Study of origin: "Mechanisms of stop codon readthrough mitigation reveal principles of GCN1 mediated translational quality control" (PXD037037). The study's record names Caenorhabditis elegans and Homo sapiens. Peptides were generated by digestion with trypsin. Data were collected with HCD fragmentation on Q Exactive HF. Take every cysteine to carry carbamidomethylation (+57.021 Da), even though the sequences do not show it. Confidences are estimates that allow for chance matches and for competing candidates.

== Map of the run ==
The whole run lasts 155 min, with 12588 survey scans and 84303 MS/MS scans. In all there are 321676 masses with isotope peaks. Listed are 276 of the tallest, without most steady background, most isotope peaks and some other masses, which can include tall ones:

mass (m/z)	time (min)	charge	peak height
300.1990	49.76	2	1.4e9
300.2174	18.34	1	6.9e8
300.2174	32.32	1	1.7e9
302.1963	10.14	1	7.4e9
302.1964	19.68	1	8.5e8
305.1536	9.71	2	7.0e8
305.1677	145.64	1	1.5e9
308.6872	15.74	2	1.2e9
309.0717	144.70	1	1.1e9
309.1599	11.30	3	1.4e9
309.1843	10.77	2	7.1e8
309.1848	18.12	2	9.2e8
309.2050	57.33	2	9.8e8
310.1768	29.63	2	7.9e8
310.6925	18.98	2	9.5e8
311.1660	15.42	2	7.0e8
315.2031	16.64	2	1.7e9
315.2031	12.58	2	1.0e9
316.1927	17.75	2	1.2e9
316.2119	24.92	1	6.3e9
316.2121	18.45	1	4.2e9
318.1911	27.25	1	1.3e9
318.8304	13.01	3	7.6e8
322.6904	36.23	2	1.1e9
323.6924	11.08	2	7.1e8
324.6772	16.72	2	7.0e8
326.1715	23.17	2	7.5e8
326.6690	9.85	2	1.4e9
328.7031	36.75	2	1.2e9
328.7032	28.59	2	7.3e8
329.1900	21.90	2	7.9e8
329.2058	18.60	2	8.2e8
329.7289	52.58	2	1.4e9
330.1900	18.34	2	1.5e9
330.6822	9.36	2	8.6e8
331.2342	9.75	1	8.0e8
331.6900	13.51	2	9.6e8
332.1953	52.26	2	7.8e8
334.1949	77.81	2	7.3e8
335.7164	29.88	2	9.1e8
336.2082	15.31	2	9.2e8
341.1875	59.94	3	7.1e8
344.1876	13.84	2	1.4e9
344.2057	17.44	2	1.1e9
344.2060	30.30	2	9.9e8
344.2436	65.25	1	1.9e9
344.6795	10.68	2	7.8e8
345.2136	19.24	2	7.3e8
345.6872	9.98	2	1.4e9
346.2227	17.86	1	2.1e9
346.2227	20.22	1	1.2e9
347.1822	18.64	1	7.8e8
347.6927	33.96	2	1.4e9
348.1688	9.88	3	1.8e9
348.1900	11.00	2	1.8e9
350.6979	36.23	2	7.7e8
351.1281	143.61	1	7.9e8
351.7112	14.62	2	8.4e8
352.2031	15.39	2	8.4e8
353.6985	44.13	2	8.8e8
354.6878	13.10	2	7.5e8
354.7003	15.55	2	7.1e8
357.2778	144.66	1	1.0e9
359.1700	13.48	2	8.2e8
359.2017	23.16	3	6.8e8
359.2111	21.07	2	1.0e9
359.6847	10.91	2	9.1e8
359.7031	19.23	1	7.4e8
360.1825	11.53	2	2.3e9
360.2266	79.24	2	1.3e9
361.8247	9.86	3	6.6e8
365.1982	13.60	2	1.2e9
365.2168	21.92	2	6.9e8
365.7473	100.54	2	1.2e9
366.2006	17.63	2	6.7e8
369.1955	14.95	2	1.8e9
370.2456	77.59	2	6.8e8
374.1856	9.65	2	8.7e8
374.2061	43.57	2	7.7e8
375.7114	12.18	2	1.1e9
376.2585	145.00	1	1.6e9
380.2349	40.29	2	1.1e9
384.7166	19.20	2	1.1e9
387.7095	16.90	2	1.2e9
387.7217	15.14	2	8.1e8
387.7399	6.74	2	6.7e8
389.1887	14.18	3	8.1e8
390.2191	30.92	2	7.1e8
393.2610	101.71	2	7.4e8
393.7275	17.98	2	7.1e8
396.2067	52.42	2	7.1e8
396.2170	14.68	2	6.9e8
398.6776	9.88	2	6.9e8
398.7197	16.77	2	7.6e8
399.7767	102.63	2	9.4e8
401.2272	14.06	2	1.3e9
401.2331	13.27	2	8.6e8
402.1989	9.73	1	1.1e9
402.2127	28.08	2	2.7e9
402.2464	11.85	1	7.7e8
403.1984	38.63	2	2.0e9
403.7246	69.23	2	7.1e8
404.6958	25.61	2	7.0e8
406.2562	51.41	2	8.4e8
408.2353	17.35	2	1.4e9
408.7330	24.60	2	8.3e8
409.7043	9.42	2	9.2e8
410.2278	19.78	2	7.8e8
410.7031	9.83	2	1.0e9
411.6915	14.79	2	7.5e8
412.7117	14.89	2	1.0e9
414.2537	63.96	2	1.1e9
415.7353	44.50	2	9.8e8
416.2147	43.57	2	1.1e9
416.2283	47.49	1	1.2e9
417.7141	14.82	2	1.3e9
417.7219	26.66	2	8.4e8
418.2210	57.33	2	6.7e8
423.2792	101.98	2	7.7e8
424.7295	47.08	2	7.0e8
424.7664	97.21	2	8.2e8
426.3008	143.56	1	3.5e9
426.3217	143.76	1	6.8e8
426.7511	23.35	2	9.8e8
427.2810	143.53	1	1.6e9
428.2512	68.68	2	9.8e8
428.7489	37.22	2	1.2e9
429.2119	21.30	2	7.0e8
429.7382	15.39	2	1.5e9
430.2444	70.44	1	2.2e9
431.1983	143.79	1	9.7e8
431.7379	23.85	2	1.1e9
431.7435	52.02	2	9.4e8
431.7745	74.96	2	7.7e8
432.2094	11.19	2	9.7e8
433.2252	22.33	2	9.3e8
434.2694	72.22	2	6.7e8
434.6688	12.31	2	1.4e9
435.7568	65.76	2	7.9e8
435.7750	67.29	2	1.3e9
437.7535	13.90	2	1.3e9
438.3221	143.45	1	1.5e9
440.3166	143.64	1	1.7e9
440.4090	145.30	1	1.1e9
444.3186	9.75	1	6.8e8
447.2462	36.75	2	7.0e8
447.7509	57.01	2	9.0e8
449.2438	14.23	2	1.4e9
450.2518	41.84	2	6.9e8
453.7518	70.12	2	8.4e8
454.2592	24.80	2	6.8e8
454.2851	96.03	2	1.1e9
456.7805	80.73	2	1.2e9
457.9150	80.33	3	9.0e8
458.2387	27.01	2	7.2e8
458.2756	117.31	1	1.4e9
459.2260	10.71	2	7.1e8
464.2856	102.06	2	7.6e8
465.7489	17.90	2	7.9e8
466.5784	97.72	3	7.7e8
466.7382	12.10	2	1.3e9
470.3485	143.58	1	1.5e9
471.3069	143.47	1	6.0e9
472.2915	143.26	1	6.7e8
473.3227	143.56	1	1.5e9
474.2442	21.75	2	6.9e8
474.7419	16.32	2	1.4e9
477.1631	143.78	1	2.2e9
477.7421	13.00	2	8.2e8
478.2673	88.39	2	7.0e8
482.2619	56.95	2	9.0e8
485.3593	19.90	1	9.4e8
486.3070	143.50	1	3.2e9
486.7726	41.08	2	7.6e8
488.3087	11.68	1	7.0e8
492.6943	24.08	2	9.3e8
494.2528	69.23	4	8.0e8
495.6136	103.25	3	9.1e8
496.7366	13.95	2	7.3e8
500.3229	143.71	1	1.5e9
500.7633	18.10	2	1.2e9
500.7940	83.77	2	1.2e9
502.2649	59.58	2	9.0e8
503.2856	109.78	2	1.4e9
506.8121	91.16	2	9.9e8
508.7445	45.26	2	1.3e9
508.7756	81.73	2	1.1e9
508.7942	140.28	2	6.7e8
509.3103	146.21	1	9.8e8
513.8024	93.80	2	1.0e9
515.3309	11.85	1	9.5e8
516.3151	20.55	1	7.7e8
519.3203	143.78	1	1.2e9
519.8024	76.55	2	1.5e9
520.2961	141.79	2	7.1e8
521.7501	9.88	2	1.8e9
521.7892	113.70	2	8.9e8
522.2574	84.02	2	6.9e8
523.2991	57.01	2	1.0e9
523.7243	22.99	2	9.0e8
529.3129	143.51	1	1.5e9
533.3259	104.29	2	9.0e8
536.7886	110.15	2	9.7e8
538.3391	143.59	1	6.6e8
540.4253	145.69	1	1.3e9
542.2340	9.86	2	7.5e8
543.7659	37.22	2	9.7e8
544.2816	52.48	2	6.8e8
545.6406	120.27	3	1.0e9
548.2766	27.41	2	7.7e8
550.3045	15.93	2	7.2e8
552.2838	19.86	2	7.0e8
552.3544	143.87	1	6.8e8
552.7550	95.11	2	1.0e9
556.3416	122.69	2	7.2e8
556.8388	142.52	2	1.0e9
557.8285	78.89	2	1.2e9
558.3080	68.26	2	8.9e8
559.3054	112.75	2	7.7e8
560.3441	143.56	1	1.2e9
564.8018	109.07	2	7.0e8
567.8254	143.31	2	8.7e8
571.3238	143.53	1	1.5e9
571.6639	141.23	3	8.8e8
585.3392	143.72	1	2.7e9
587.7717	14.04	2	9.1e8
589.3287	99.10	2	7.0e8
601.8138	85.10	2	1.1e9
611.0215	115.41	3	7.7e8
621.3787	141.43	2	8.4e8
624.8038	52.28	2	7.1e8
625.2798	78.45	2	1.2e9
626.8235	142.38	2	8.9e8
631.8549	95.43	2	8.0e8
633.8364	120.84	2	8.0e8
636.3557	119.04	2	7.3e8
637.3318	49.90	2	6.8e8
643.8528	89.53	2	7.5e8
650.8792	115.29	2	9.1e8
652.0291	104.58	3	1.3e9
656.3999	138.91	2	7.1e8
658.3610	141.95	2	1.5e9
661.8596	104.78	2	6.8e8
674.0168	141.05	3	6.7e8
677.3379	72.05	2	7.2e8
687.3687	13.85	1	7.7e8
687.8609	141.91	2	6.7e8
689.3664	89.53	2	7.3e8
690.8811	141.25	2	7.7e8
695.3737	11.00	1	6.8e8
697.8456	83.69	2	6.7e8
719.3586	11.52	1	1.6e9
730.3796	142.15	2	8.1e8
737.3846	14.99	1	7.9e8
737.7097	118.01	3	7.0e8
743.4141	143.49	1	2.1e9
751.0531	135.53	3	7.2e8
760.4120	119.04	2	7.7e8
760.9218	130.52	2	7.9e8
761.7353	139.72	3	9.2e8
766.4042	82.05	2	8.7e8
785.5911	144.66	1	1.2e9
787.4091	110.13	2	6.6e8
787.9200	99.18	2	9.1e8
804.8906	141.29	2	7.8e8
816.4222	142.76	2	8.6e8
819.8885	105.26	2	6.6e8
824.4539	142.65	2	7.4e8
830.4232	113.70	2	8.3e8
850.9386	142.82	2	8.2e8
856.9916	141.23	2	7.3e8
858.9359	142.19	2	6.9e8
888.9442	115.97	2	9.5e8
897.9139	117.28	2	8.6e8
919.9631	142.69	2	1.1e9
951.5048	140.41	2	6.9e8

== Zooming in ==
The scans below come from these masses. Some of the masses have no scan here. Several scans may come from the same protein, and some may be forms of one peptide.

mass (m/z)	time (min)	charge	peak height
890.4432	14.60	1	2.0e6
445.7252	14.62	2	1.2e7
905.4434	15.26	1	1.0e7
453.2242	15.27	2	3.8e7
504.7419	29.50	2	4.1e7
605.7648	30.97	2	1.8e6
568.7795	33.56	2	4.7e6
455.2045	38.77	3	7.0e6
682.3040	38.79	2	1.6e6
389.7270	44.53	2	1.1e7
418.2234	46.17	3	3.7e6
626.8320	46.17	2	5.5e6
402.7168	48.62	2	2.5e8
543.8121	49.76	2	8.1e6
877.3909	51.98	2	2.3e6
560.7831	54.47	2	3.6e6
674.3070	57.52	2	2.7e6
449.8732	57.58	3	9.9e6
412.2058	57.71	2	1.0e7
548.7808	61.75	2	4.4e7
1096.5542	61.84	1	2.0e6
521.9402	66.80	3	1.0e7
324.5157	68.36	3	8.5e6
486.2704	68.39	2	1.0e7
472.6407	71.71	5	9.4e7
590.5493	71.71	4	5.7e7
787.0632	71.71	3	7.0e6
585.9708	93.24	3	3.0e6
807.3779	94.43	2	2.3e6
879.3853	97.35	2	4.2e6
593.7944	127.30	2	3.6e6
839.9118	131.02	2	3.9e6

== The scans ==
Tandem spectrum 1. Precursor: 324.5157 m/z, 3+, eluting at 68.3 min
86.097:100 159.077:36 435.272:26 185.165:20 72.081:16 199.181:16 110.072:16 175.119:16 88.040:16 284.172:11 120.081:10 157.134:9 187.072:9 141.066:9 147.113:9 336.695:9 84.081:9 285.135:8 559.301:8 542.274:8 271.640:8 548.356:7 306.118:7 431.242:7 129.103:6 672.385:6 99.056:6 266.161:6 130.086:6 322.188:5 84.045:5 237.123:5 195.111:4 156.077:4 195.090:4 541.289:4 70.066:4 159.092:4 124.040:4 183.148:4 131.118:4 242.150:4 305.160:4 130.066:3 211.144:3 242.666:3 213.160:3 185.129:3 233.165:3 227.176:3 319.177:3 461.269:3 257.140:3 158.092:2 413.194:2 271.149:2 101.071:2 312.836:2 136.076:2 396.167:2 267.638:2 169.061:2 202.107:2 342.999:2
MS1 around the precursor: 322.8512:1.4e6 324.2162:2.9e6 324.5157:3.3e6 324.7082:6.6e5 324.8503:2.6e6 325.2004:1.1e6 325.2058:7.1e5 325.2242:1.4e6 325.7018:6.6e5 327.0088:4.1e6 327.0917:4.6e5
Matched peaks: 147.113 -> y1, 284.172 -> y2, 431.242 -> y3, 559.301 -> y4, 672.385 -> y5, 336.695 -> y5(2+), 187.072 -> b2, 129.103 -> y1-18, 130.086 -> y1-17, 266.161 -> y2-18, 541.289 -> y4-18, 542.274 -> y4-17, 271.640 -> y4-17(2+), 169.061 -> b2-18, 88.040 -> a1, 159.077 -> a2, 157.134 -> internal-AL-28, 185.129 -> internal-AL, 199.181 -> internal-LL-28, 227.176 -> internal-LL, 242.150 -> internal-LQ, 257.140 -> internal-FH-28, 285.135 -> internal-FH, 413.194 -> internal-QFH, 84.045 -> immonium Q-17, 84.081 -> immonium K-17, 86.097 -> immonium L/I, 101.071 -> immonium Q, 110.072 -> immonium H, 120.081 -> immonium F
Candidate sequences:
1. DALLQFHK	0.99

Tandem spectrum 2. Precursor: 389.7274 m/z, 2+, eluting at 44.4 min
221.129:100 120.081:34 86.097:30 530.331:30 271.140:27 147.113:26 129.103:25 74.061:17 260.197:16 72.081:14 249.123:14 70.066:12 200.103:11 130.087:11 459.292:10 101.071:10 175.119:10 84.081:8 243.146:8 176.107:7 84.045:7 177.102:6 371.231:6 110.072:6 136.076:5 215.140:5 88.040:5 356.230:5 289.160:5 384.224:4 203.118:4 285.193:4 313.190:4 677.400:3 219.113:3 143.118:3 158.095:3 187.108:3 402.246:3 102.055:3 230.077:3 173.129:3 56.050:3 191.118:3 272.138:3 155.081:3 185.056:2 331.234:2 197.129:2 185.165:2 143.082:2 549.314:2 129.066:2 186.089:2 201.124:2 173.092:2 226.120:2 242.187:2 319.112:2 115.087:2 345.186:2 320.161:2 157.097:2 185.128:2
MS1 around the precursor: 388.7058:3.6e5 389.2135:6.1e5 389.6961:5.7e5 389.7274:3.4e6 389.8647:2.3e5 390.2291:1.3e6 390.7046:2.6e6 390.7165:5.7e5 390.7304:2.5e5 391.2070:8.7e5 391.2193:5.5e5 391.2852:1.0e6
Matched peaks: 147.113 -> y1, 260.197 -> y2, 331.234 -> y3, 459.292 -> y5, 530.331 -> y6, 677.400 -> y7, 249.123 -> b2, 320.161 -> b3, 129.103 -> y1-18, 130.087 -> y1-17, 242.187 -> y2-18, 371.231 -> y4-17, 74.061 -> a1, 221.129 -> a2, 101.071 -> internal-AG-28, 115.087 -> internal-AA-28, 129.066 -> internal-AG, 143.082 -> internal-AA, 185.128 -> internal-AI, 191.118 -> internal-FA-28, 200.103 -> internal-AAG, 219.113 -> internal-FA, 271.140 -> internal-AAGA, 313.190 -> internal-AGAI, 84.081 -> immonium K-17, 86.097 -> immonium L/I, 120.081 -> immonium F
Candidate sequences:
1. TFAAGAIK	0.99

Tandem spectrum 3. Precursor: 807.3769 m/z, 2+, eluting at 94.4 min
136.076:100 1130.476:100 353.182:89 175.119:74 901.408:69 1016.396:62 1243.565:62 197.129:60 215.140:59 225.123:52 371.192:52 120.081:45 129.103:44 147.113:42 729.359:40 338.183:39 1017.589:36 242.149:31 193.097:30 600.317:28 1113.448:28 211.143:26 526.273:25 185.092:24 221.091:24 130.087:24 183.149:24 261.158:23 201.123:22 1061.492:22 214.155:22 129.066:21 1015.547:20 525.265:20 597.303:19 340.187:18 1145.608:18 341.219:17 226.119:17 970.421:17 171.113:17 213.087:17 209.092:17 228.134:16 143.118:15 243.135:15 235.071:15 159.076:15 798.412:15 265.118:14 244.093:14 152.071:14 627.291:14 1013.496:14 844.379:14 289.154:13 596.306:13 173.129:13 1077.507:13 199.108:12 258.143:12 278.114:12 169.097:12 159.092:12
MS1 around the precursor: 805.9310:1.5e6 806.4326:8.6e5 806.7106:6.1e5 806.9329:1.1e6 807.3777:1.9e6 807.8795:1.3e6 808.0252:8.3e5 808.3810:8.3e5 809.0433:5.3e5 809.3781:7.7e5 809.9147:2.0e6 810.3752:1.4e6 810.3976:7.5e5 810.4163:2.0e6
Matched peaks: 175.119 -> y1, 338.183 -> y2, 600.317 -> y4, 729.359 -> y5, 844.379 -> y6, 901.408 -> y7, 1130.476 -> y9, 1243.565 -> y10, 243.135 -> b2, 371.192 -> b3, 1113.448 -> y9-17, 225.123 -> b2-18, 353.182 -> b3-18, 215.140 -> a2, 214.155 -> internal-LQ-28, 228.134 -> internal-LN, 242.149 -> internal-LQ, 136.076 -> immonium Y
Candidate sequences:
1. ELQLNN(deam)GDEYVYR	0.90
2. ELQLN(deam)NGDEYVYR	0.10

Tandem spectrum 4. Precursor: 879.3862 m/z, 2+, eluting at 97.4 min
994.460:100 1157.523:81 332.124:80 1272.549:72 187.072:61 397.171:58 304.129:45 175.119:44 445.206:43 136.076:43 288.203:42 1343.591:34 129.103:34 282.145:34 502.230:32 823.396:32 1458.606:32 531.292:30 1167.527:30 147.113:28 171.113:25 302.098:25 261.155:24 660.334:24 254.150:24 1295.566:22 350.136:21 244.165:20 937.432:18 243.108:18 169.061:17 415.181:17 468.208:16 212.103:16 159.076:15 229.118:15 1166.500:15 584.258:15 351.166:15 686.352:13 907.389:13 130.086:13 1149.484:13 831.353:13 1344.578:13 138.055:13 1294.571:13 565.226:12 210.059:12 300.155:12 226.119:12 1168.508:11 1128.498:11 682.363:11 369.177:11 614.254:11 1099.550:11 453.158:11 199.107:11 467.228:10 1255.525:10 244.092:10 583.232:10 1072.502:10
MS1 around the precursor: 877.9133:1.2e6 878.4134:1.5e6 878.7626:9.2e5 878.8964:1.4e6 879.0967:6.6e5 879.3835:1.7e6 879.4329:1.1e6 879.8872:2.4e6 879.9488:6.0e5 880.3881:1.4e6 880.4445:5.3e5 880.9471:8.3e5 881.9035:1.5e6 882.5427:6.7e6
Matched peaks: 175.119 -> y1, 288.203 -> y2, 531.292 -> y4, 660.334 -> y5, 823.396 -> y6, 937.432 -> y7, 994.460 -> y8, 1157.523 -> y9, 1272.549 -> y10, 1343.591 -> y11, 1458.606 -> y12, 187.072 -> b2, 300.155 -> b3, 415.181 -> b4, 1255.525 -> y10-17, 169.061 -> b2-18, 282.145 -> b3-18, 397.171 -> b4-18, 468.208 -> b5-18, 583.232 -> b6-18, 159.076 -> a2, 171.113 -> internal-GL, 229.118 -> internal-LD, 244.092 -> internal-EN, 302.098 -> internal-DAD, 350.136 -> internal-ADY, 136.076 -> immonium Y
Candidate sequences:
1. EGLDADYGNYENEIR	0.99

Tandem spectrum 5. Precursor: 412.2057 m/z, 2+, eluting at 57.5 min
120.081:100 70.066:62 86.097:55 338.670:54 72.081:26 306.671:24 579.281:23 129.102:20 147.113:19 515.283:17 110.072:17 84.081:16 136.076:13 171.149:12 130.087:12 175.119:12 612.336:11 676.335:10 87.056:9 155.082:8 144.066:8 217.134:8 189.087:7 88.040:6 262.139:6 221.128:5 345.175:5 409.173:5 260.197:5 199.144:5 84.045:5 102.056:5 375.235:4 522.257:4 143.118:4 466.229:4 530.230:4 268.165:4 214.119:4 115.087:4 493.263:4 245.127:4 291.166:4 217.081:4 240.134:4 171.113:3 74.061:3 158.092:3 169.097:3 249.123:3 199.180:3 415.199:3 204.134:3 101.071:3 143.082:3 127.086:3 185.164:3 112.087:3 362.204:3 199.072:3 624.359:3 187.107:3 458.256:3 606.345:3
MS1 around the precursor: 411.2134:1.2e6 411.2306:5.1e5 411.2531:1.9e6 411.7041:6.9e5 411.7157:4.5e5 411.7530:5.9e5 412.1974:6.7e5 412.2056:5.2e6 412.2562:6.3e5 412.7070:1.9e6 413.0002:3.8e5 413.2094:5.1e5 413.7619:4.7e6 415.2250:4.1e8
Matched peaks: 147.113 -> y1, 262.139 -> y2, 409.173 -> y3, 522.257 -> y4, 579.281 -> y5, 676.335 -> y6, 338.670 -> y6(2+), 245.127 -> b2, 129.102 -> y1-18, 130.087 -> y1-17, 345.175 -> y3-64, 515.283 -> y5-64, 612.336 -> y6-64, 306.671 -> y6-64(2+), 217.134 -> a2, 127.086 -> internal-PG-28, 143.118 -> internal-GL-28, 155.082 -> internal-PG, 171.113 -> internal-GL, 268.165 -> internal-PGL, 415.199 -> internal-PGLM(ox), 530.230 -> internal-PGLM(ox)D, 70.066 -> immonium P, 84.081 -> immonium K-17, 86.097 -> immonium L/I, 88.040 -> immonium D, 120.081 -> immonium F
Candidate sequences:
1. FPGLM(ox)DK	0.99

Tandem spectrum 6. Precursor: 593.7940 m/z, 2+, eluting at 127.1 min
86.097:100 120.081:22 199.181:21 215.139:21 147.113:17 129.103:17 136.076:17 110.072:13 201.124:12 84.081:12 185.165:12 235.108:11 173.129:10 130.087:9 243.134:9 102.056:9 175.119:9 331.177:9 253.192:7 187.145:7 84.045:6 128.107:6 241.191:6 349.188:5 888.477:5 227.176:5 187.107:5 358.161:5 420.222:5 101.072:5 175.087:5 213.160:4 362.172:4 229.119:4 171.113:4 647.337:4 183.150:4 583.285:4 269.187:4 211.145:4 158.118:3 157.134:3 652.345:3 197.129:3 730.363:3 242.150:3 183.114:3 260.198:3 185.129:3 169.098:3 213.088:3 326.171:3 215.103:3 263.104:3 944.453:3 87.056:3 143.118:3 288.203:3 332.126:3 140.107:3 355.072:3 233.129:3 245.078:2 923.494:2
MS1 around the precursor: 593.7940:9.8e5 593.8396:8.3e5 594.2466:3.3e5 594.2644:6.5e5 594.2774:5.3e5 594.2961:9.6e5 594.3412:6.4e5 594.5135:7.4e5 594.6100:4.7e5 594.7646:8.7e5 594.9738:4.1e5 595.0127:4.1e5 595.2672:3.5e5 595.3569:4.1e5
Matched peaks: 147.113 -> y1, 349.188 -> y2, 420.222 -> y3, 583.285 -> y4, 730.363 -> y5, 944.453 -> y7, 243.134 -> b2, 358.161 -> b3, 129.103 -> y1-18, 130.087 -> y1-17, 331.177 -> y2-18, 215.139 -> a2, 187.107 -> internal-DV-28, 215.103 -> internal-DV, 235.108 -> internal-YA, 245.078 -> internal-ED, 362.172 -> internal-DVF, 84.045 -> immonium E-18, 84.081 -> immonium K-17, 86.097 -> immonium L/I, 102.056 -> immonium E, 120.081 -> immonium F, 136.076 -> immonium Y
Candidate sequences:
1. LEDVFYAW(ox)K	0.75

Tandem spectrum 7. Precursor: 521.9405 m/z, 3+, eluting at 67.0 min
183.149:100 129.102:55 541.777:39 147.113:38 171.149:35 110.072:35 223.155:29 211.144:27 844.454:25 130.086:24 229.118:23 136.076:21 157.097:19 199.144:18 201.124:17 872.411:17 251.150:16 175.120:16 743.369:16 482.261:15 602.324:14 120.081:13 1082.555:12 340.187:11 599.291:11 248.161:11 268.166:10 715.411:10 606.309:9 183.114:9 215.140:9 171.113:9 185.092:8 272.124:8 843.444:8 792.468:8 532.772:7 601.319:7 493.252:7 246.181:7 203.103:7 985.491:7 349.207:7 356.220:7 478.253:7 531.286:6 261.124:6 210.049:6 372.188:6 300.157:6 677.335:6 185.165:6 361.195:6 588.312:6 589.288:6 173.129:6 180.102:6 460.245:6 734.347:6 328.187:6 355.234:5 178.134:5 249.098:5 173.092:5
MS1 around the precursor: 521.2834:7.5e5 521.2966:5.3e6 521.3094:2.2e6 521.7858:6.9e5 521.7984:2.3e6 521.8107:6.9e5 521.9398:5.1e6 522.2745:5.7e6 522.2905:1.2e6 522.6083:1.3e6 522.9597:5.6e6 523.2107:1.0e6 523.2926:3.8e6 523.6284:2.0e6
Matched peaks: 147.113 -> y1, 248.161 -> y2, 349.207 -> y3, 478.253 -> y4, 606.309 -> y5, 743.369 -> y6, 372.188 -> y6(2+), 872.411 -> y7, 985.491 -> y8, 493.252 -> y8(2+), 1082.555 -> y9, 541.777 -> y9(2+), 599.291 -> y10(2+), 677.335 -> y12(2+), 211.144 -> b2, 268.166 -> b3, 482.261 -> b5, 129.102 -> y1-18, 130.086 -> y1-17, 460.245 -> y4-18, 589.288 -> y5-17, 532.772 -> y9-18(2+), 183.149 -> a2, 157.097 -> internal-GV, 171.113 -> internal-IG, 185.092 -> internal-TT-18, 203.103 -> internal-TT, 272.124 -> internal-GVD, 340.187 -> internal-PLE, 734.347 -> internal-PLEHQE, 110.072 -> immonium H
Candidate sequences:
1. PIGVDPLEHQETTK	0.99

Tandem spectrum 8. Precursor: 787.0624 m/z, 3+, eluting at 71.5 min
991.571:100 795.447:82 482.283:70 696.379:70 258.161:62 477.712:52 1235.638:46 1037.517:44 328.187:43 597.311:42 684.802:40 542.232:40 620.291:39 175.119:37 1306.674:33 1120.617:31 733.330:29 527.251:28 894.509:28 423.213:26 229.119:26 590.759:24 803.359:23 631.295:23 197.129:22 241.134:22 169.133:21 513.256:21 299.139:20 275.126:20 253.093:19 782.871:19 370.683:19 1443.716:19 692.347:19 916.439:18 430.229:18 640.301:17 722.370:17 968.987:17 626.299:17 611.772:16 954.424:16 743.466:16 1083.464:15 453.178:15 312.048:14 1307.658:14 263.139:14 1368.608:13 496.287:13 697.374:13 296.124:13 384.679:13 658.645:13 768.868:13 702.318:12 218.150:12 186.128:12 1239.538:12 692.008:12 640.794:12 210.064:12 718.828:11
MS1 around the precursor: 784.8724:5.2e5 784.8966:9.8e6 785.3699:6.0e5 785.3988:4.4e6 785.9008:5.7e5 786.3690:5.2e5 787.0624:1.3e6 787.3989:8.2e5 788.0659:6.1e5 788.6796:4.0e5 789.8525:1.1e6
Matched peaks: 175.119 -> y1, 482.283 -> y4, 597.311 -> y5, 696.379 -> y6, 795.447 -> y7, 894.509 -> y8, 991.571 -> y9, 496.287 -> y9(2+), 1120.617 -> y10, 1235.638 -> y11, 1306.674 -> y12, 1443.716 -> y13, 722.370 -> y13(2+), 968.987 -> y17(2+), 1037.517 -> y18(2+), 692.008 -> y18(3+), 423.213 -> b3, 803.359 -> b6, 916.439 -> b7, 527.251 -> b8(2+), 620.291 -> b10(2+), 1368.608 -> b11, 684.802 -> b11(2+), 733.330 -> b12(2+), 782.871 -> b13(2+), 611.772 -> b10-17(2+), 258.161 -> a2, 169.133 -> internal-PV-28, 197.129 -> internal-PV, 253.093 -> internal-HD, 692.347 -> y18(3+) M+1
Candidate sequences:
1. WVHDQHLHADEPVVVDAVHR	0.99

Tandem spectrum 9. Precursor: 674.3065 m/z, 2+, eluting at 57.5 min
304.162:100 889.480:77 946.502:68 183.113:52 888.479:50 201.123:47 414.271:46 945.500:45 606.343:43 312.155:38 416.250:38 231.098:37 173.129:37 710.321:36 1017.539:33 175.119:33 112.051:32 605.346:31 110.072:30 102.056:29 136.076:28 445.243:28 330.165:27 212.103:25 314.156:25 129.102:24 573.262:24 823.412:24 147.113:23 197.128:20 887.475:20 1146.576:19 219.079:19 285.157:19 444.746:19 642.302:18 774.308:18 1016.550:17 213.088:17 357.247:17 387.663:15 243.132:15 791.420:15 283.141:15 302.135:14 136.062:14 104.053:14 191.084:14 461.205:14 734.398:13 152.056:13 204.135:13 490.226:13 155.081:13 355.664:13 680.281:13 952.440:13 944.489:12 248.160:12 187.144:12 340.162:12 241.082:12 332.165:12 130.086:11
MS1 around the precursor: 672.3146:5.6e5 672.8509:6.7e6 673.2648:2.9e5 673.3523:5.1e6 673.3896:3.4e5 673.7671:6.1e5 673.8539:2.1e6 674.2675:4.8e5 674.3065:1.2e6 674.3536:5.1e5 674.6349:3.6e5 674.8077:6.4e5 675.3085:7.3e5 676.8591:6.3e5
Matched peaks: 175.119 -> y1, 304.162 -> y2, 490.226 -> y4, 774.308 -> y6, 387.663 -> y6(2+), 219.079 -> b2, 332.165 -> b3, 461.205 -> b4, 573.262 -> y5-64, 710.321 -> y6-64, 355.664 -> y6-64(2+), 314.156 -> b3-18, 191.084 -> a2, 642.302 -> precursor-64(2+), 102.056 -> immonium E, 104.053 -> immonium M, 110.072 -> immonium H
Candidate sequences:
1. MSLELHM(ox)ADER	0.99

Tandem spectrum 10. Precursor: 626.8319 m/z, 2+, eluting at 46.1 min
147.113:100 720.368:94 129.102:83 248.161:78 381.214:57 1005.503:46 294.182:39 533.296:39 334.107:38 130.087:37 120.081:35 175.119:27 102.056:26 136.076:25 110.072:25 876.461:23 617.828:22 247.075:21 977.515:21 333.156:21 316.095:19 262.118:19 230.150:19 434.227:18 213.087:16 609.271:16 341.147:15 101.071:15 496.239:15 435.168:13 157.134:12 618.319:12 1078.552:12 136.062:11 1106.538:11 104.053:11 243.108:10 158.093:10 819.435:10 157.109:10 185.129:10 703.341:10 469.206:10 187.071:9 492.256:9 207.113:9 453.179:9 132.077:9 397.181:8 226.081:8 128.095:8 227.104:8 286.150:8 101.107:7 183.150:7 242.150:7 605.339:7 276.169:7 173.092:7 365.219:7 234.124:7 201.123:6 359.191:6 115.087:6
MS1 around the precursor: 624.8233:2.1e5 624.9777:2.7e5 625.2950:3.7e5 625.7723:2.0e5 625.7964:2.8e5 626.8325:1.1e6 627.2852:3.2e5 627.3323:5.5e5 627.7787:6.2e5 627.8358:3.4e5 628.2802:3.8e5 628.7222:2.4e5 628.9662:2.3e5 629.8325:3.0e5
Matched peaks: 147.113 -> y1, 248.161 -> y2, 434.227 -> y4, 533.296 -> y5, 492.256 -> b4, 605.339 -> b5, 720.368 -> b6, 819.435 -> b7, 876.461 -> b8, 1005.503 -> b9, 1106.538 -> b10, 129.102 -> y1-18, 130.087 -> y1-17, 230.150 -> y2-18, 359.191 -> y3-18, 1078.552 -> y10-18, 703.341 -> b6-17, 617.828 -> precursor-18(2+), 618.319 -> precursor-17(2+), 173.092 -> internal-TA, 187.071 -> internal-GE, 101.107 -> immonium K, 102.056 -> immonium E, 136.076 -> immonium Y
Candidate sequences:
1. RTAYLDVGETK	0.99

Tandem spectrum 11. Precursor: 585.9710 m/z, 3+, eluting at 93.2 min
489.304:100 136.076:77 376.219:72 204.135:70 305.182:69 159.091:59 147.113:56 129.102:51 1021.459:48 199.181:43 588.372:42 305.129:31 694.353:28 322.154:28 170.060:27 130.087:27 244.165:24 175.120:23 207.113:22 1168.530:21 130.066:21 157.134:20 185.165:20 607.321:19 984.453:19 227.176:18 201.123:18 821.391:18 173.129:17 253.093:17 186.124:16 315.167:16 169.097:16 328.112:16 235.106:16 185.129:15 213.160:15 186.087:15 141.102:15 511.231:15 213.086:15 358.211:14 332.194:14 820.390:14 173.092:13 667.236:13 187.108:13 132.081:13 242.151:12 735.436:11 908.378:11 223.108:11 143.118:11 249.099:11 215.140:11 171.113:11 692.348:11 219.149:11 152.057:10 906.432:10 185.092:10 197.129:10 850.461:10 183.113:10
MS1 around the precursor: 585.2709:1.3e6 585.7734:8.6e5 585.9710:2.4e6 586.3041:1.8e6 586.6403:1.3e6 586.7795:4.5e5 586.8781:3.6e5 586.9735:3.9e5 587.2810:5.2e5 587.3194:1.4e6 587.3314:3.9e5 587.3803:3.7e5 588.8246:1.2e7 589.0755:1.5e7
Matched peaks: 147.113 -> y1, 204.135 -> y2, 305.182 -> y3, 376.219 -> y4, 489.304 -> y5, 588.372 -> y6, 735.436 -> y7, 850.461 -> y8, 227.176 -> b2, 607.321 -> b5, 694.353 -> b6, 906.432 -> b8, 1021.459 -> b9, 511.231 -> b9(2+), 1168.530 -> b10, 129.102 -> y1-18, 130.087 -> y1-17, 186.124 -> y2-18, 187.108 -> y2-17, 358.211 -> y4-18, 199.181 -> a2, 157.134 -> internal-IA-28, 173.092 -> internal-AT, 185.092 -> internal-SP, 185.129 -> internal-IA, 185.165 -> internal-VI-28, 213.086 -> internal-PD, 213.160 -> internal-VI, 242.151 -> internal-LQ, 253.093 -> internal-HD, 328.112 -> internal-PDD
Candidate sequences:
1. ILQHDSPDDFVIATGK	0.99

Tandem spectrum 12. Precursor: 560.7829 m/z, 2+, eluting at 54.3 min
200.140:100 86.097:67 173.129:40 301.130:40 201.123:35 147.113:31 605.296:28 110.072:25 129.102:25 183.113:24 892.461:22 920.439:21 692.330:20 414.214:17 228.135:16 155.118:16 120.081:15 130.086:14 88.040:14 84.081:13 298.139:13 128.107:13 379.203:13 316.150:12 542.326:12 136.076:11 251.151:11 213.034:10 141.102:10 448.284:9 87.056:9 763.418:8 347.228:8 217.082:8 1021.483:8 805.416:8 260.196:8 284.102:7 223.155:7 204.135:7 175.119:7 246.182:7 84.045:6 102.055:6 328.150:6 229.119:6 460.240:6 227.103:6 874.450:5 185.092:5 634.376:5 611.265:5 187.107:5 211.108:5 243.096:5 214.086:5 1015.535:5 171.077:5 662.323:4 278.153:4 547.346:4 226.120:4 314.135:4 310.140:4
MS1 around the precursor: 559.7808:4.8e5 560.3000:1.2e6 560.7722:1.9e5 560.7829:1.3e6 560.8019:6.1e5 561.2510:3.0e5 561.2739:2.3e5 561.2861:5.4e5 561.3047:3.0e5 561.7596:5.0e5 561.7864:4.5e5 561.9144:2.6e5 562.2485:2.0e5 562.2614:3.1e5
Matched peaks: 147.113 -> y1, 278.153 -> y2, 379.203 -> y3, 605.296 -> y5, 692.330 -> y6, 805.416 -> y7, 920.439 -> y8, 1021.483 -> y9, 201.123 -> b2, 316.150 -> b3, 129.102 -> y1-18, 130.086 -> y1-17, 183.113 -> b2-18, 298.139 -> b3-18, 173.129 -> a2, 310.140 -> internal-PET-18, 314.135 -> internal-SPE, 328.150 -> internal-PET, 84.045 -> immonium E-18, 84.081 -> immonium K-17, 86.097 -> immonium L/I, 88.040 -> immonium D, 102.055 -> immonium E
Candidate sequences:
1. VTDISPETMK	0.99
Probable second peptide in the scan: NIEESVTTVK, 2+, precursor 560.30. Ions: 228.135 -> b2, 246.182 -> y2, 347.228 -> y3, 547.346 -> y5, 634.376 -> y6, 763.418 -> y7, 892.461 -> y8

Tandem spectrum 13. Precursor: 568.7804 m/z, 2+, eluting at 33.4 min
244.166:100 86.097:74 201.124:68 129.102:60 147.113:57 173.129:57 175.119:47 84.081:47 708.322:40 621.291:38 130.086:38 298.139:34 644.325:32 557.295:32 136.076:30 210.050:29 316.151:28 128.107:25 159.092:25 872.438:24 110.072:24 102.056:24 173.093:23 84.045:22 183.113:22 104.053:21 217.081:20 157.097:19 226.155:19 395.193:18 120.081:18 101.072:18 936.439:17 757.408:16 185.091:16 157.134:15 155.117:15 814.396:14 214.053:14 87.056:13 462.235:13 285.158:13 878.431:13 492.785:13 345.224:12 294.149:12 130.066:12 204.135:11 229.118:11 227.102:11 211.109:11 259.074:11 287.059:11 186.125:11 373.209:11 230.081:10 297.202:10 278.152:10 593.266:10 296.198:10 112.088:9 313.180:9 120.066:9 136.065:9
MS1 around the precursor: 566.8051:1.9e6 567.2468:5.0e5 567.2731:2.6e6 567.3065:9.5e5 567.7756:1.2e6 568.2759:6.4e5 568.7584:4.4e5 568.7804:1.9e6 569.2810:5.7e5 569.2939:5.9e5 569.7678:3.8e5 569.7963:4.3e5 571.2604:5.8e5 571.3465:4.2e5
Against scan 12, this peptide measures about 15.99 Da heavier. The peaks in common include that scan's b2, b3 and y1. Shifted by that mass: scan 12's y2 to 294.149, y3 to 395.193, y5 to 621.291, y6 to 708.322, y8 to 936.439.
Matched peaks: 147.113 -> y1, 294.149 -> y2, 395.193 -> y3, 621.291 -> y5, 708.322 -> y6, 936.439 -> y8, 201.124 -> b2, 316.151 -> b3, 129.102 -> y1-18, 130.086 -> y1-17, 557.295 -> y5-64, 644.325 -> y6-64, 757.408 -> y7-64, 872.438 -> y8-64, 183.113 -> b2-18, 298.139 -> b3-18, 173.129 -> a2, 84.045 -> immonium E-18, 84.081 -> immonium K-17, 86.097 -> immonium L/I, 102.056 -> immonium E, 104.053 -> immonium M
Candidate sequences:
1. VTDISPETM(ox)K	0.99

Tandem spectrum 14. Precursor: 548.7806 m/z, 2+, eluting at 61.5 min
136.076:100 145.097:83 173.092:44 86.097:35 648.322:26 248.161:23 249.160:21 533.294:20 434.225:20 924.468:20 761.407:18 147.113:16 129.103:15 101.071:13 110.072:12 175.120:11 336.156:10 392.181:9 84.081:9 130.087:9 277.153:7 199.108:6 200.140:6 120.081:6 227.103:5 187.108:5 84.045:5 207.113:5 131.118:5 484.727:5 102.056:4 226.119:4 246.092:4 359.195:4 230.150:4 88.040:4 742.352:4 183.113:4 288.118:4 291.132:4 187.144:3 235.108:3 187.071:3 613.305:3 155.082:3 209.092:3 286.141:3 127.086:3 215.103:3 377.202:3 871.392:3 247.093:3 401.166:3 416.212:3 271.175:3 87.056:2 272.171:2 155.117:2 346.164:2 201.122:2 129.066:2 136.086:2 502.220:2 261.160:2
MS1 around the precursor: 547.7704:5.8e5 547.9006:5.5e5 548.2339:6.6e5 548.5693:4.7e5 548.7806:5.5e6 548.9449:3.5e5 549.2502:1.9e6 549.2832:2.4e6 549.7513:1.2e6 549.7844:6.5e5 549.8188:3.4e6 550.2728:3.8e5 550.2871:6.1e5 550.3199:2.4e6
Relative to scan 10, the neutral mass is about 156.10 Da lighter. Recurring here: that scan's y1, y2, y4 and y5. Moved by the same mass: that scan's b4 to 336.156 (b3 here).
Matched peaks: 147.113 -> y1, 248.161 -> y2, 377.202 -> y3, 434.225 -> y4, 533.294 -> y5, 648.322 -> y6, 761.407 -> y7, 924.468 -> y8, 173.092 -> b2, 336.156 -> b3, 129.103 -> y1-18, 130.087 -> y1-17, 230.150 -> y2-18, 359.195 -> y3-18, 416.212 -> y4-18, 155.082 -> b2-18, 145.097 -> a2, 187.071 -> internal-GE, 187.108 -> internal-DV-28, 207.113 -> internal-AY-28, 215.103 -> internal-DV, 235.108 -> internal-AY, 249.160 -> internal-YL-28, 277.153 -> internal-YL, 286.141 -> internal-VGE, 288.118 -> internal-GET, 392.181 -> internal-YLD, 401.166 -> internal-DVGE, 84.045 -> immonium E-18, 84.081 -> immonium K-17, 86.097 -> immonium L/I, 88.040 -> immonium D, 102.056 -> immonium E, 136.076 -> immonium Y
Candidate sequences:
1. TAYLDVGETK	0.99

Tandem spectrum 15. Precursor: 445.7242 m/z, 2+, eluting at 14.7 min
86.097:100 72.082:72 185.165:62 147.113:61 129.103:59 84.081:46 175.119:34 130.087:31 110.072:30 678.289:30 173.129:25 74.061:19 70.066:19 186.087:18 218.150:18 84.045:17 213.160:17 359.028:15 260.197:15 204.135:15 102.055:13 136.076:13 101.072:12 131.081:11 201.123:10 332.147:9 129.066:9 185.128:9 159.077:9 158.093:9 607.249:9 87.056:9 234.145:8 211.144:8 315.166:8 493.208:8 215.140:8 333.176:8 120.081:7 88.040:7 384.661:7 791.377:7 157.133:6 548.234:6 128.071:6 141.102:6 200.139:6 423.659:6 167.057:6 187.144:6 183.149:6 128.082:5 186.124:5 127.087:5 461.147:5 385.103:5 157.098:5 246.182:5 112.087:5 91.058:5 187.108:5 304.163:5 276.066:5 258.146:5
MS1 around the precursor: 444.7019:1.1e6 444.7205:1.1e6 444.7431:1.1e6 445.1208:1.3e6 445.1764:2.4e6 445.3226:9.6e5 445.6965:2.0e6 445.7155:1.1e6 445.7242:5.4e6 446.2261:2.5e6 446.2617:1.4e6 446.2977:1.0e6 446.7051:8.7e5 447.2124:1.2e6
Matched peaks: 147.113 -> y1, 218.150 -> y2, 333.176 -> y3, 493.208 -> y4, 607.249 -> y5, 678.289 -> y6, 791.377 -> y7, 213.160 -> b2, 129.103 -> y1-18, 130.087 -> y1-17, 200.139 -> y2-18, 201.123 -> y2-17, 315.166 -> y3-18, 185.165 -> a2, 157.133 -> internal-LA-28, 158.093 -> internal-AN-28, 185.128 -> internal-LA, 186.087 -> internal-AN, 276.066 -> internal-CD, 461.147 -> internal-ANCD, 72.082 -> immonium V, 84.081 -> immonium K-17, 86.097 -> immonium L/I, 87.056 -> immonium N, 88.040 -> immonium D
Candidate sequences:
1. VLANCDAK	0.99

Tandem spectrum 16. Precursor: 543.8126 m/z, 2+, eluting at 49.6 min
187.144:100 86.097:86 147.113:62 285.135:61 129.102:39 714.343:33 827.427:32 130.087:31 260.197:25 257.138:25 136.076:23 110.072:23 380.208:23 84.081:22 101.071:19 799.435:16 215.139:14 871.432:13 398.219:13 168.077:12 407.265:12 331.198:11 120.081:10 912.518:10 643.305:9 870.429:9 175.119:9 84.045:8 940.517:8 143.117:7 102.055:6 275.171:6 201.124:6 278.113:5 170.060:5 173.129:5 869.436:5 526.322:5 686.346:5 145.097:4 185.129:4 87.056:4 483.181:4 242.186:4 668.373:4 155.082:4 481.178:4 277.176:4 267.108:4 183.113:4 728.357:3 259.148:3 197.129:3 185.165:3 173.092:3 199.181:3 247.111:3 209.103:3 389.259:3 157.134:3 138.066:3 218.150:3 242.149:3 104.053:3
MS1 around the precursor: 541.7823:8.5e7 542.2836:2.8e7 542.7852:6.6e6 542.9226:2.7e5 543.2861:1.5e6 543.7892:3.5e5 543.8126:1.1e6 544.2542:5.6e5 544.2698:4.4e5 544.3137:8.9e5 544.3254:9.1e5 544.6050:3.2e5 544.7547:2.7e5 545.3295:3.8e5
Matched peaks: 147.113 -> y1, 260.197 -> y2, 643.305 -> b5, 714.343 -> b6, 827.427 -> b7, 940.517 -> b8, 129.102 -> y1-18, 130.087 -> y1-17, 242.186 -> y2-18, 686.346 -> a6, 799.435 -> a7, 912.518 -> a8, 84.045 -> immonium E-18, 84.081 -> immonium K-17, 86.097 -> immonium L/I, 102.055 -> immonium E
Candidate sequences:
1. REEEVALLK	0.95

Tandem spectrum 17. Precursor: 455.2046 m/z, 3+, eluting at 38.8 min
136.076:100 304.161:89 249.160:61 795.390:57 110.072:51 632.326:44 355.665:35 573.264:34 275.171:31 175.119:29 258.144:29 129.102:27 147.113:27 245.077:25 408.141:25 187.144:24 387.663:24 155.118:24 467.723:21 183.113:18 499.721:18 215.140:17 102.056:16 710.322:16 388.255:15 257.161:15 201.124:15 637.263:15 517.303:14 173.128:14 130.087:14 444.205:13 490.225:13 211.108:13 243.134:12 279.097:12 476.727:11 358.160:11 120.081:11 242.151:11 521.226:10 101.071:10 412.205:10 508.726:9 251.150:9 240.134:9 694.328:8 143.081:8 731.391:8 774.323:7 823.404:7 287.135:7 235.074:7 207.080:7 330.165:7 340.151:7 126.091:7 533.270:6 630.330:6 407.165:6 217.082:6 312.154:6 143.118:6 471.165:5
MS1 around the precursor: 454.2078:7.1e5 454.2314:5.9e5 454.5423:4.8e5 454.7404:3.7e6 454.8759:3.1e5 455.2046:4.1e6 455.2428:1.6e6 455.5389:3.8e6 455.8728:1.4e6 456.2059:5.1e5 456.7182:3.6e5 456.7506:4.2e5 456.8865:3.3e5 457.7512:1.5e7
Compared with scan 9, this peptide measures about 15.99 Da heavier. Recurring here: that scan's y1, y2, y4, y6 and y6(2+). Moved by the same mass: that scan's b2 to 235.074.
Matched peaks: 175.119 -> y1, 304.161 -> y2, 490.225 -> y4, 637.263 -> y5, 774.323 -> y6, 387.663 -> y6(2+), 444.205 -> y7(2+), 508.726 -> y8(2+), 235.074 -> b2, 287.135 -> y2-17, 573.264 -> y5-64, 710.322 -> y6-64, 355.665 -> y6-64(2+), 823.404 -> y7-64, 412.205 -> y7-64(2+), 476.727 -> y8-64(2+), 499.721 -> y8-18(2+), 207.080 -> a2, 312.154 -> internal-SLE-18, 330.165 -> internal-SLE, 471.165 -> internal-HM(ox)AD, 102.056 -> immonium E, 110.072 -> immonium H
Candidate sequences:
1. M(ox)SLELHM(ox)ADER	0.99

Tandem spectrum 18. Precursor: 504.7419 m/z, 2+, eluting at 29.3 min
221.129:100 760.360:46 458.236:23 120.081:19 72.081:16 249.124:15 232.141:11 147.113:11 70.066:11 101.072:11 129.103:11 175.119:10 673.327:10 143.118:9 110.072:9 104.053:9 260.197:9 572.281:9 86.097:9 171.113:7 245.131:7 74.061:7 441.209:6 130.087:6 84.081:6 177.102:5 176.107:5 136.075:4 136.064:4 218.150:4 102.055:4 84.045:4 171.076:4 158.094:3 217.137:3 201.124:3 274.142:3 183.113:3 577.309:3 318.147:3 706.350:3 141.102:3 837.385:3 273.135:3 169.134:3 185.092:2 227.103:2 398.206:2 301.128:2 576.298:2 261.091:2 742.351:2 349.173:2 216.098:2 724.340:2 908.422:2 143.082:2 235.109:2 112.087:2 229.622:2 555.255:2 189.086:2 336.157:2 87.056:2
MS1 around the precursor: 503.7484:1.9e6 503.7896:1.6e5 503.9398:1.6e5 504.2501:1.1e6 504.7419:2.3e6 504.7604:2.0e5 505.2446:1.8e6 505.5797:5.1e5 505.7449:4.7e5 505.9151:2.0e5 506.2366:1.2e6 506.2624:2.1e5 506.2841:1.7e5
Matched peaks: 175.119 -> y1, 232.141 -> y2, 458.236 -> y4, 229.622 -> y4(2+), 572.281 -> y5, 673.327 -> y6, 760.360 -> y7, 249.124 -> b2, 336.157 -> b3, 158.094 -> y1-17, 441.209 -> y4-17, 555.255 -> y5-17, 742.351 -> y7-18, 318.147 -> b3-18, 74.061 -> a1, 221.129 -> a2, 171.076 -> internal-ST-18, 189.086 -> internal-ST, 216.098 -> internal-TN, 227.103 -> internal-PE, 235.109 -> internal-FS, 70.066 -> immonium P, 84.045 -> immonium E-18, 87.056 -> immonium N, 102.055 -> immonium E, 112.087 -> immonium R-17, 120.081 -> immonium F
Candidate sequences:
1. TFSTNPEGR	0.99

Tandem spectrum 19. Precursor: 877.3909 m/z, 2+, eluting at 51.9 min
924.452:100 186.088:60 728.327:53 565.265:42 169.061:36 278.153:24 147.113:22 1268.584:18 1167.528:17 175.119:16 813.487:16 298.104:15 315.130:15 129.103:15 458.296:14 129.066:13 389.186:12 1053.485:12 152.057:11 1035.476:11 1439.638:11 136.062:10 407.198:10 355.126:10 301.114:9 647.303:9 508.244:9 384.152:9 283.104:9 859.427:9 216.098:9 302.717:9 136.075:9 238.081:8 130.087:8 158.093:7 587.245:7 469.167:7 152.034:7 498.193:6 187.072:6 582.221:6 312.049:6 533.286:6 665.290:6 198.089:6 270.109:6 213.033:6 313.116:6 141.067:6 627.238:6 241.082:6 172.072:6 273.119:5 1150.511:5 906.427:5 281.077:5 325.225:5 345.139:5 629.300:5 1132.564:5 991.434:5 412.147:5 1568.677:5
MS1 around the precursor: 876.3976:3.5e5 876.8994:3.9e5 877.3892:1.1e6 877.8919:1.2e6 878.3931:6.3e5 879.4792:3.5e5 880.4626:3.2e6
Matched peaks: 147.113 -> y1, 278.153 -> y2, 407.198 -> y3, 508.244 -> y4, 565.265 -> y5, 728.327 -> y6, 924.452 -> y8, 1053.485 -> y9, 1167.528 -> y10, 1268.584 -> y11, 1439.638 -> y13, 1568.677 -> y14, 186.088 -> b2, 315.130 -> b3, 587.245 -> b6, 129.103 -> y1-18, 130.087 -> y1-17, 389.186 -> y3-18, 906.427 -> y8-18, 1035.476 -> y9-18, 1150.511 -> y10-17, 169.061 -> b2-17, 298.104 -> b3-17, 355.126 -> b4-17, 469.167 -> b5-17, 158.093 -> a2, 172.072 -> internal-GN, 187.072 -> internal-EG, 198.089 -> internal-NT-18, 216.098 -> internal-NT, 273.119 -> internal-GNT, 283.104 -> internal-EGN-18, 301.114 -> internal-EGN, 345.139 -> internal-TNE, 647.303 -> internal-PVYGTE, 136.075 -> immonium Y
Candidate sequences:
1. GQEGNTNEPVYGTEMK	0.99

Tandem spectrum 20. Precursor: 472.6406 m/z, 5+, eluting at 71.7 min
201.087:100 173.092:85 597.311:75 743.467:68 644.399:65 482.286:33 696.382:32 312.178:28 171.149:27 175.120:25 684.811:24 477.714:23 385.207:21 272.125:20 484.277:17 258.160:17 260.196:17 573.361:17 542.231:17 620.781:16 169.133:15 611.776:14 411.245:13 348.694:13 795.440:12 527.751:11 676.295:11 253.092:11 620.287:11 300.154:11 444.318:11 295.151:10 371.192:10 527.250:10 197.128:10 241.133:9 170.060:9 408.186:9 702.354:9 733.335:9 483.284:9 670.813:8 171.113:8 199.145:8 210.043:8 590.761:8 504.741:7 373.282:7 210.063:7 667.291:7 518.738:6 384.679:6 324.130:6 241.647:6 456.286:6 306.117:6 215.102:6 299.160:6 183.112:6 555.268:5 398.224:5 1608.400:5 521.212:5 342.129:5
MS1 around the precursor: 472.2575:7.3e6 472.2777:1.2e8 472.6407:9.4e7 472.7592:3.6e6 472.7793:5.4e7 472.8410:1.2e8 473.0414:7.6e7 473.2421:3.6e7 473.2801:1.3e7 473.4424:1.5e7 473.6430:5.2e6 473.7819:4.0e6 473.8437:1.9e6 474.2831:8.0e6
The same neutral mass as scan 8, in a different charge state and at about the same time. The peaks in common include scan 8's b10(2+), b11(2+), b12(2+), y1, y4, y5, y6 and y7.
Matched peaks: 175.120 -> y1, 312.178 -> y2, 411.245 -> y3, 482.286 -> y4, 241.647 -> y4(2+), 597.311 -> y5, 299.160 -> y5(2+), 696.382 -> y6, 348.694 -> y6(2+), 795.440 -> y7, 398.224 -> y7(2+), 527.250 -> b8(2+), 620.287 -> b10(2+), 684.811 -> b11(2+), 733.335 -> b12(2+), 555.268 -> b14(3+), 295.151 -> y2-17, 518.738 -> b8-17(2+), 611.776 -> b10-17(2+), 676.295 -> b11-17(2+), 258.160 -> a2, 324.130 -> internal-HAD, 342.129 -> internal-DEP, 385.207 -> internal-VVDA, 527.751 -> b8(2+) M+1
Candidate sequences:
1. WVHDQHLHADEPVVVDAVHR	0.99
Probable second peptide in the scan: AEVAEALIK, 2+, precursor 472.28. Ions: 201.087 -> b2, 260.196 -> y2, 300.154 -> b3, 371.192 -> b4, 373.282 -> y3, 444.318 -> y4, 573.361 -> y5, 644.399 -> y6, 743.467 -> y7

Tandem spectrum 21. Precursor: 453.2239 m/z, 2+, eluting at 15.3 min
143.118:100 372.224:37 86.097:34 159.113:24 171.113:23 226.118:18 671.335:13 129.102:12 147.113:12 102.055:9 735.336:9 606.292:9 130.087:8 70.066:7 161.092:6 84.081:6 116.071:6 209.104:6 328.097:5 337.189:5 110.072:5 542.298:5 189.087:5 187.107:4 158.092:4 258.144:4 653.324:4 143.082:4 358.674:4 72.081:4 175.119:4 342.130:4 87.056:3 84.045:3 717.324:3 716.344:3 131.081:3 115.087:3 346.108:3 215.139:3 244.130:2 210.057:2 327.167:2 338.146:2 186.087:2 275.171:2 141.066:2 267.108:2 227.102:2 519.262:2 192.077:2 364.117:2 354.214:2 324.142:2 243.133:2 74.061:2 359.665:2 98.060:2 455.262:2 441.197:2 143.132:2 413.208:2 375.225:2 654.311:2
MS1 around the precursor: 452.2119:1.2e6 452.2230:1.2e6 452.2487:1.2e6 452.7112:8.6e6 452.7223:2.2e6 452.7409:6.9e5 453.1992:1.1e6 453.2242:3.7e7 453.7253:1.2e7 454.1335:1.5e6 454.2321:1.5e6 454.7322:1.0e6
Matched peaks: 147.113 -> y1, 275.171 -> y2, 372.224 -> y3, 519.262 -> y4, 606.292 -> y5, 735.336 -> y6, 171.113 -> b2, 129.102 -> y1-18, 130.087 -> y1-17, 258.144 -> y2-17, 354.214 -> y3-18, 455.262 -> y4-64, 542.298 -> y5-64, 671.335 -> y6-64, 717.324 -> y6-18, 143.118 -> a2, 215.139 -> internal-LE-28, 226.118 -> internal-PQ, 243.133 -> internal-LE, 346.108 -> internal-ESM(ox)-18, 364.117 -> internal-ESM(ox), 70.066 -> immonium P, 84.045 -> immonium E-18, 84.081 -> immonium K-17, 86.097 -> immonium L/I, 102.055 -> immonium E
Candidate sequences:
1. GLESM(ox)PQK	0.99

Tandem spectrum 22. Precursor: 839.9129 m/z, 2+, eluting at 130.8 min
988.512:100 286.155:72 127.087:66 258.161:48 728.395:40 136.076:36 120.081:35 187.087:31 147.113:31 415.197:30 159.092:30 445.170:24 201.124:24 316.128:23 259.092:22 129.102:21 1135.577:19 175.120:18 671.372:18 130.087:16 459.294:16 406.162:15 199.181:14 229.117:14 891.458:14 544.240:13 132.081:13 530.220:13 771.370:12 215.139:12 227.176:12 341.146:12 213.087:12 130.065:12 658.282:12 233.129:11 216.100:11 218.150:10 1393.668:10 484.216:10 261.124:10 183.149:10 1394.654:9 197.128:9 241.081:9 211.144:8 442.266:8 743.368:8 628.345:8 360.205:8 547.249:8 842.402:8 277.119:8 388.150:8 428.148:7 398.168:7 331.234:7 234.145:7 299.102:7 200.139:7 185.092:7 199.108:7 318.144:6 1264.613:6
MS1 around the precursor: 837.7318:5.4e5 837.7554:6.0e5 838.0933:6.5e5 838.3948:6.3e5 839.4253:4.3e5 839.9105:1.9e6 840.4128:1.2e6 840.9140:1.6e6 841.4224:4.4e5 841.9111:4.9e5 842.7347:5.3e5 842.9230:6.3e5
Matched peaks: 147.113 -> y1, 218.150 -> y2, 331.234 -> y3, 459.294 -> y4, 671.372 -> y6, 728.395 -> y7, 891.458 -> y8, 988.512 -> y9, 1135.577 -> y10, 1264.613 -> y11, 1393.668 -> y12, 286.155 -> b2, 415.197 -> b3, 544.240 -> b4, 129.102 -> y1-18, 130.087 -> y1-17, 200.139 -> y2-18, 201.124 -> y2-17, 442.266 -> y4-17, 258.161 -> a2, 185.092 -> internal-PD-28, 213.087 -> internal-PD, 233.129 -> internal-PY-28, 241.081 -> internal-EE-18, 259.092 -> internal-EE, 261.124 -> internal-PY, 277.119 -> internal-EF, 316.128 -> internal-WE, 318.144 -> internal-PYG, 341.146 -> internal-PDQ, 388.150 -> internal-EEF-18, 398.168 -> internal-GPDQ, 406.162 -> internal-EEF, 445.170 -> internal-WEE, 658.282 -> internal-PYGPDQ, 120.081 -> immonium F, 136.076 -> immonium Y, 159.092 -> immonium W
Candidate sequences:
1. VWEEFPYGPDQLAK	0.99

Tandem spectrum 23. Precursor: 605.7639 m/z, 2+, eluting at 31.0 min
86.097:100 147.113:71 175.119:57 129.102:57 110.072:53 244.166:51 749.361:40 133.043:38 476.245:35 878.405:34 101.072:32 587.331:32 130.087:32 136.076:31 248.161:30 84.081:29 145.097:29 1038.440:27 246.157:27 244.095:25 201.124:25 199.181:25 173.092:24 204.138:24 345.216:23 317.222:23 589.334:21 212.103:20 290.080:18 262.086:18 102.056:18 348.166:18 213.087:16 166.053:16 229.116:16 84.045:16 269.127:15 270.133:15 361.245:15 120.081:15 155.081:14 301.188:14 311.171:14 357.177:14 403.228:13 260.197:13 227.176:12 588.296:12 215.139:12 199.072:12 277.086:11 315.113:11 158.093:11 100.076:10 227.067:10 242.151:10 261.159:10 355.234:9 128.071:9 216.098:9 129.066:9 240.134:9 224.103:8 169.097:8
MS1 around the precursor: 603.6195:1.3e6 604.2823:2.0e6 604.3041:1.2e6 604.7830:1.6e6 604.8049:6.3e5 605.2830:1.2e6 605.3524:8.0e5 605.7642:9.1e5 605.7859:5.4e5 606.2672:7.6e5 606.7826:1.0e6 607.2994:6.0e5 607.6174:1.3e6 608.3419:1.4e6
Matched peaks: 175.119 -> y1, 246.157 -> y2, 476.245 -> y4, 589.334 -> y5, 749.361 -> y6, 878.405 -> y7, 1038.440 -> y8, 173.092 -> b2, 158.093 -> y1-17, 155.081 -> b2-18, 315.113 -> b3-18, 145.097 -> a2, 84.045 -> immonium E-18, 86.097 -> immonium L/I, 102.056 -> immonium E, 133.043 -> immonium C(cam)
Candidate sequences:
1. ATCECITEAR	0.99

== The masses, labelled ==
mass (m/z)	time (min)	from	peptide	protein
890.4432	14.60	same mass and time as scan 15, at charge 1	VLANCDAK	DUF19 domain-containing protein (Q22562)
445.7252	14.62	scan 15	VLANCDAK	DUF19 domain-containing protein (Q22562)
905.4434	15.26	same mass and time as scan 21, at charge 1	GLESM(ox)PQK	ndub-6
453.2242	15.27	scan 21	GLESM(ox)PQK	ndub-6
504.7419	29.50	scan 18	TFSTNPEGR	C29H12.2
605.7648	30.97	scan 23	ATCECITEAR	DUF19 domain-containing protein (Q22562)
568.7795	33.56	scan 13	VTDISPETM(ox)K	Insulin-degrading enzyme (O16249)
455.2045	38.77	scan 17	M(ox)SLELHM(ox)ADER	ndub-6
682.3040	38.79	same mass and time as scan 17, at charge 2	M(ox)SLELHM(ox)ADER	ndub-6
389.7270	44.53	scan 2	TFAAGAIK	DUF19 domain-containing protein (Q22562)
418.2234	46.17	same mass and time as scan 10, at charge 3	RTAYLDVGETK	ndub-6
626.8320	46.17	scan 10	RTAYLDVGETK	ndub-6
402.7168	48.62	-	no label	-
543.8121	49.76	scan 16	REEEVALLK	Insulin-degrading enzyme (O16249)
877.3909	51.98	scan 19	GQEGNTNEPVYGTEMK	Insulin-degrading enzyme (O16249)
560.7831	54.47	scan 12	VTDISPETMK	Insulin-degrading enzyme (O16249)
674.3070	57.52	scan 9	MSLELHM(ox)ADER	ndub-6
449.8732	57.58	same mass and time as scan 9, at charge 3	MSLELHM(ox)ADER	ndub-6
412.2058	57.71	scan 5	FPGLM(ox)DK	ndub-6
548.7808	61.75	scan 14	TAYLDVGETK	ndub-6
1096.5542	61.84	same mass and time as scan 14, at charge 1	TAYLDVGETK	ndub-6
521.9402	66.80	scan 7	PIGVDPLEHQETTK	Insulin-degrading enzyme (O16249)
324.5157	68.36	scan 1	DALLQFHK	Insulin-degrading enzyme (O16249)
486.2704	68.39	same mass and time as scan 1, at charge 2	DALLQFHK	Insulin-degrading enzyme (O16249)
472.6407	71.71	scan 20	WVHDQHLHADEPVVVDAVHR	ndub-6
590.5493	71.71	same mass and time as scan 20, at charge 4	WVHDQHLHADEPVVVDAVHR	ndub-6
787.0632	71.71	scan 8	WVHDQHLHADEPVVVDAVHR	ndub-6
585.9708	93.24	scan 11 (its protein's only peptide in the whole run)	ILQHDSPDDFVIATGK	bre-1 (rests on one peptide)
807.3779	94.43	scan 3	ELQLNN(deam)GDEYVYR (site uncertain)	Insulin-degrading enzyme (O16249)
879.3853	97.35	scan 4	EGLDADYGNYENEIR	DUF19 domain-containing protein (Q22562)
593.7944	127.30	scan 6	LEDVFYAW(ox)K (uncertain)	C29H12.2, if the peptide is right
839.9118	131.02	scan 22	VWEEFPYGPDQLAK	Insulin-degrading enzyme (O16249)

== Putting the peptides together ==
- Scans 1, 3, 7, 12, 13, 16, 19 and 22: 7 peptides of Insulin-degrading enzyme (CELE_F44E7.4, O16249). These scans cover residues 260-267, 309-322, 509-534, 810-822, 963-971 and 1051-1064 of its 1067 residues.
- Scans 2, 4, 15 and 23: 4 peptides of DUF19 domain-containing protein (CELE_T19B10.2, Q22562). These scans cover residues 38-52, 102-109, 211-218 and 233-242 of its 368 residues.
- Scans 5, 8, 9, 10, 14, 17, 20 and 21: 6 peptides of NADH dehydrogenase [ubiquinone] 1 beta subcomplex subunit 6 (ndub-6, Q23597). These scans cover residues 41-51, 68-87, 153-160, 173-179 and 197-207 of its 210 residues.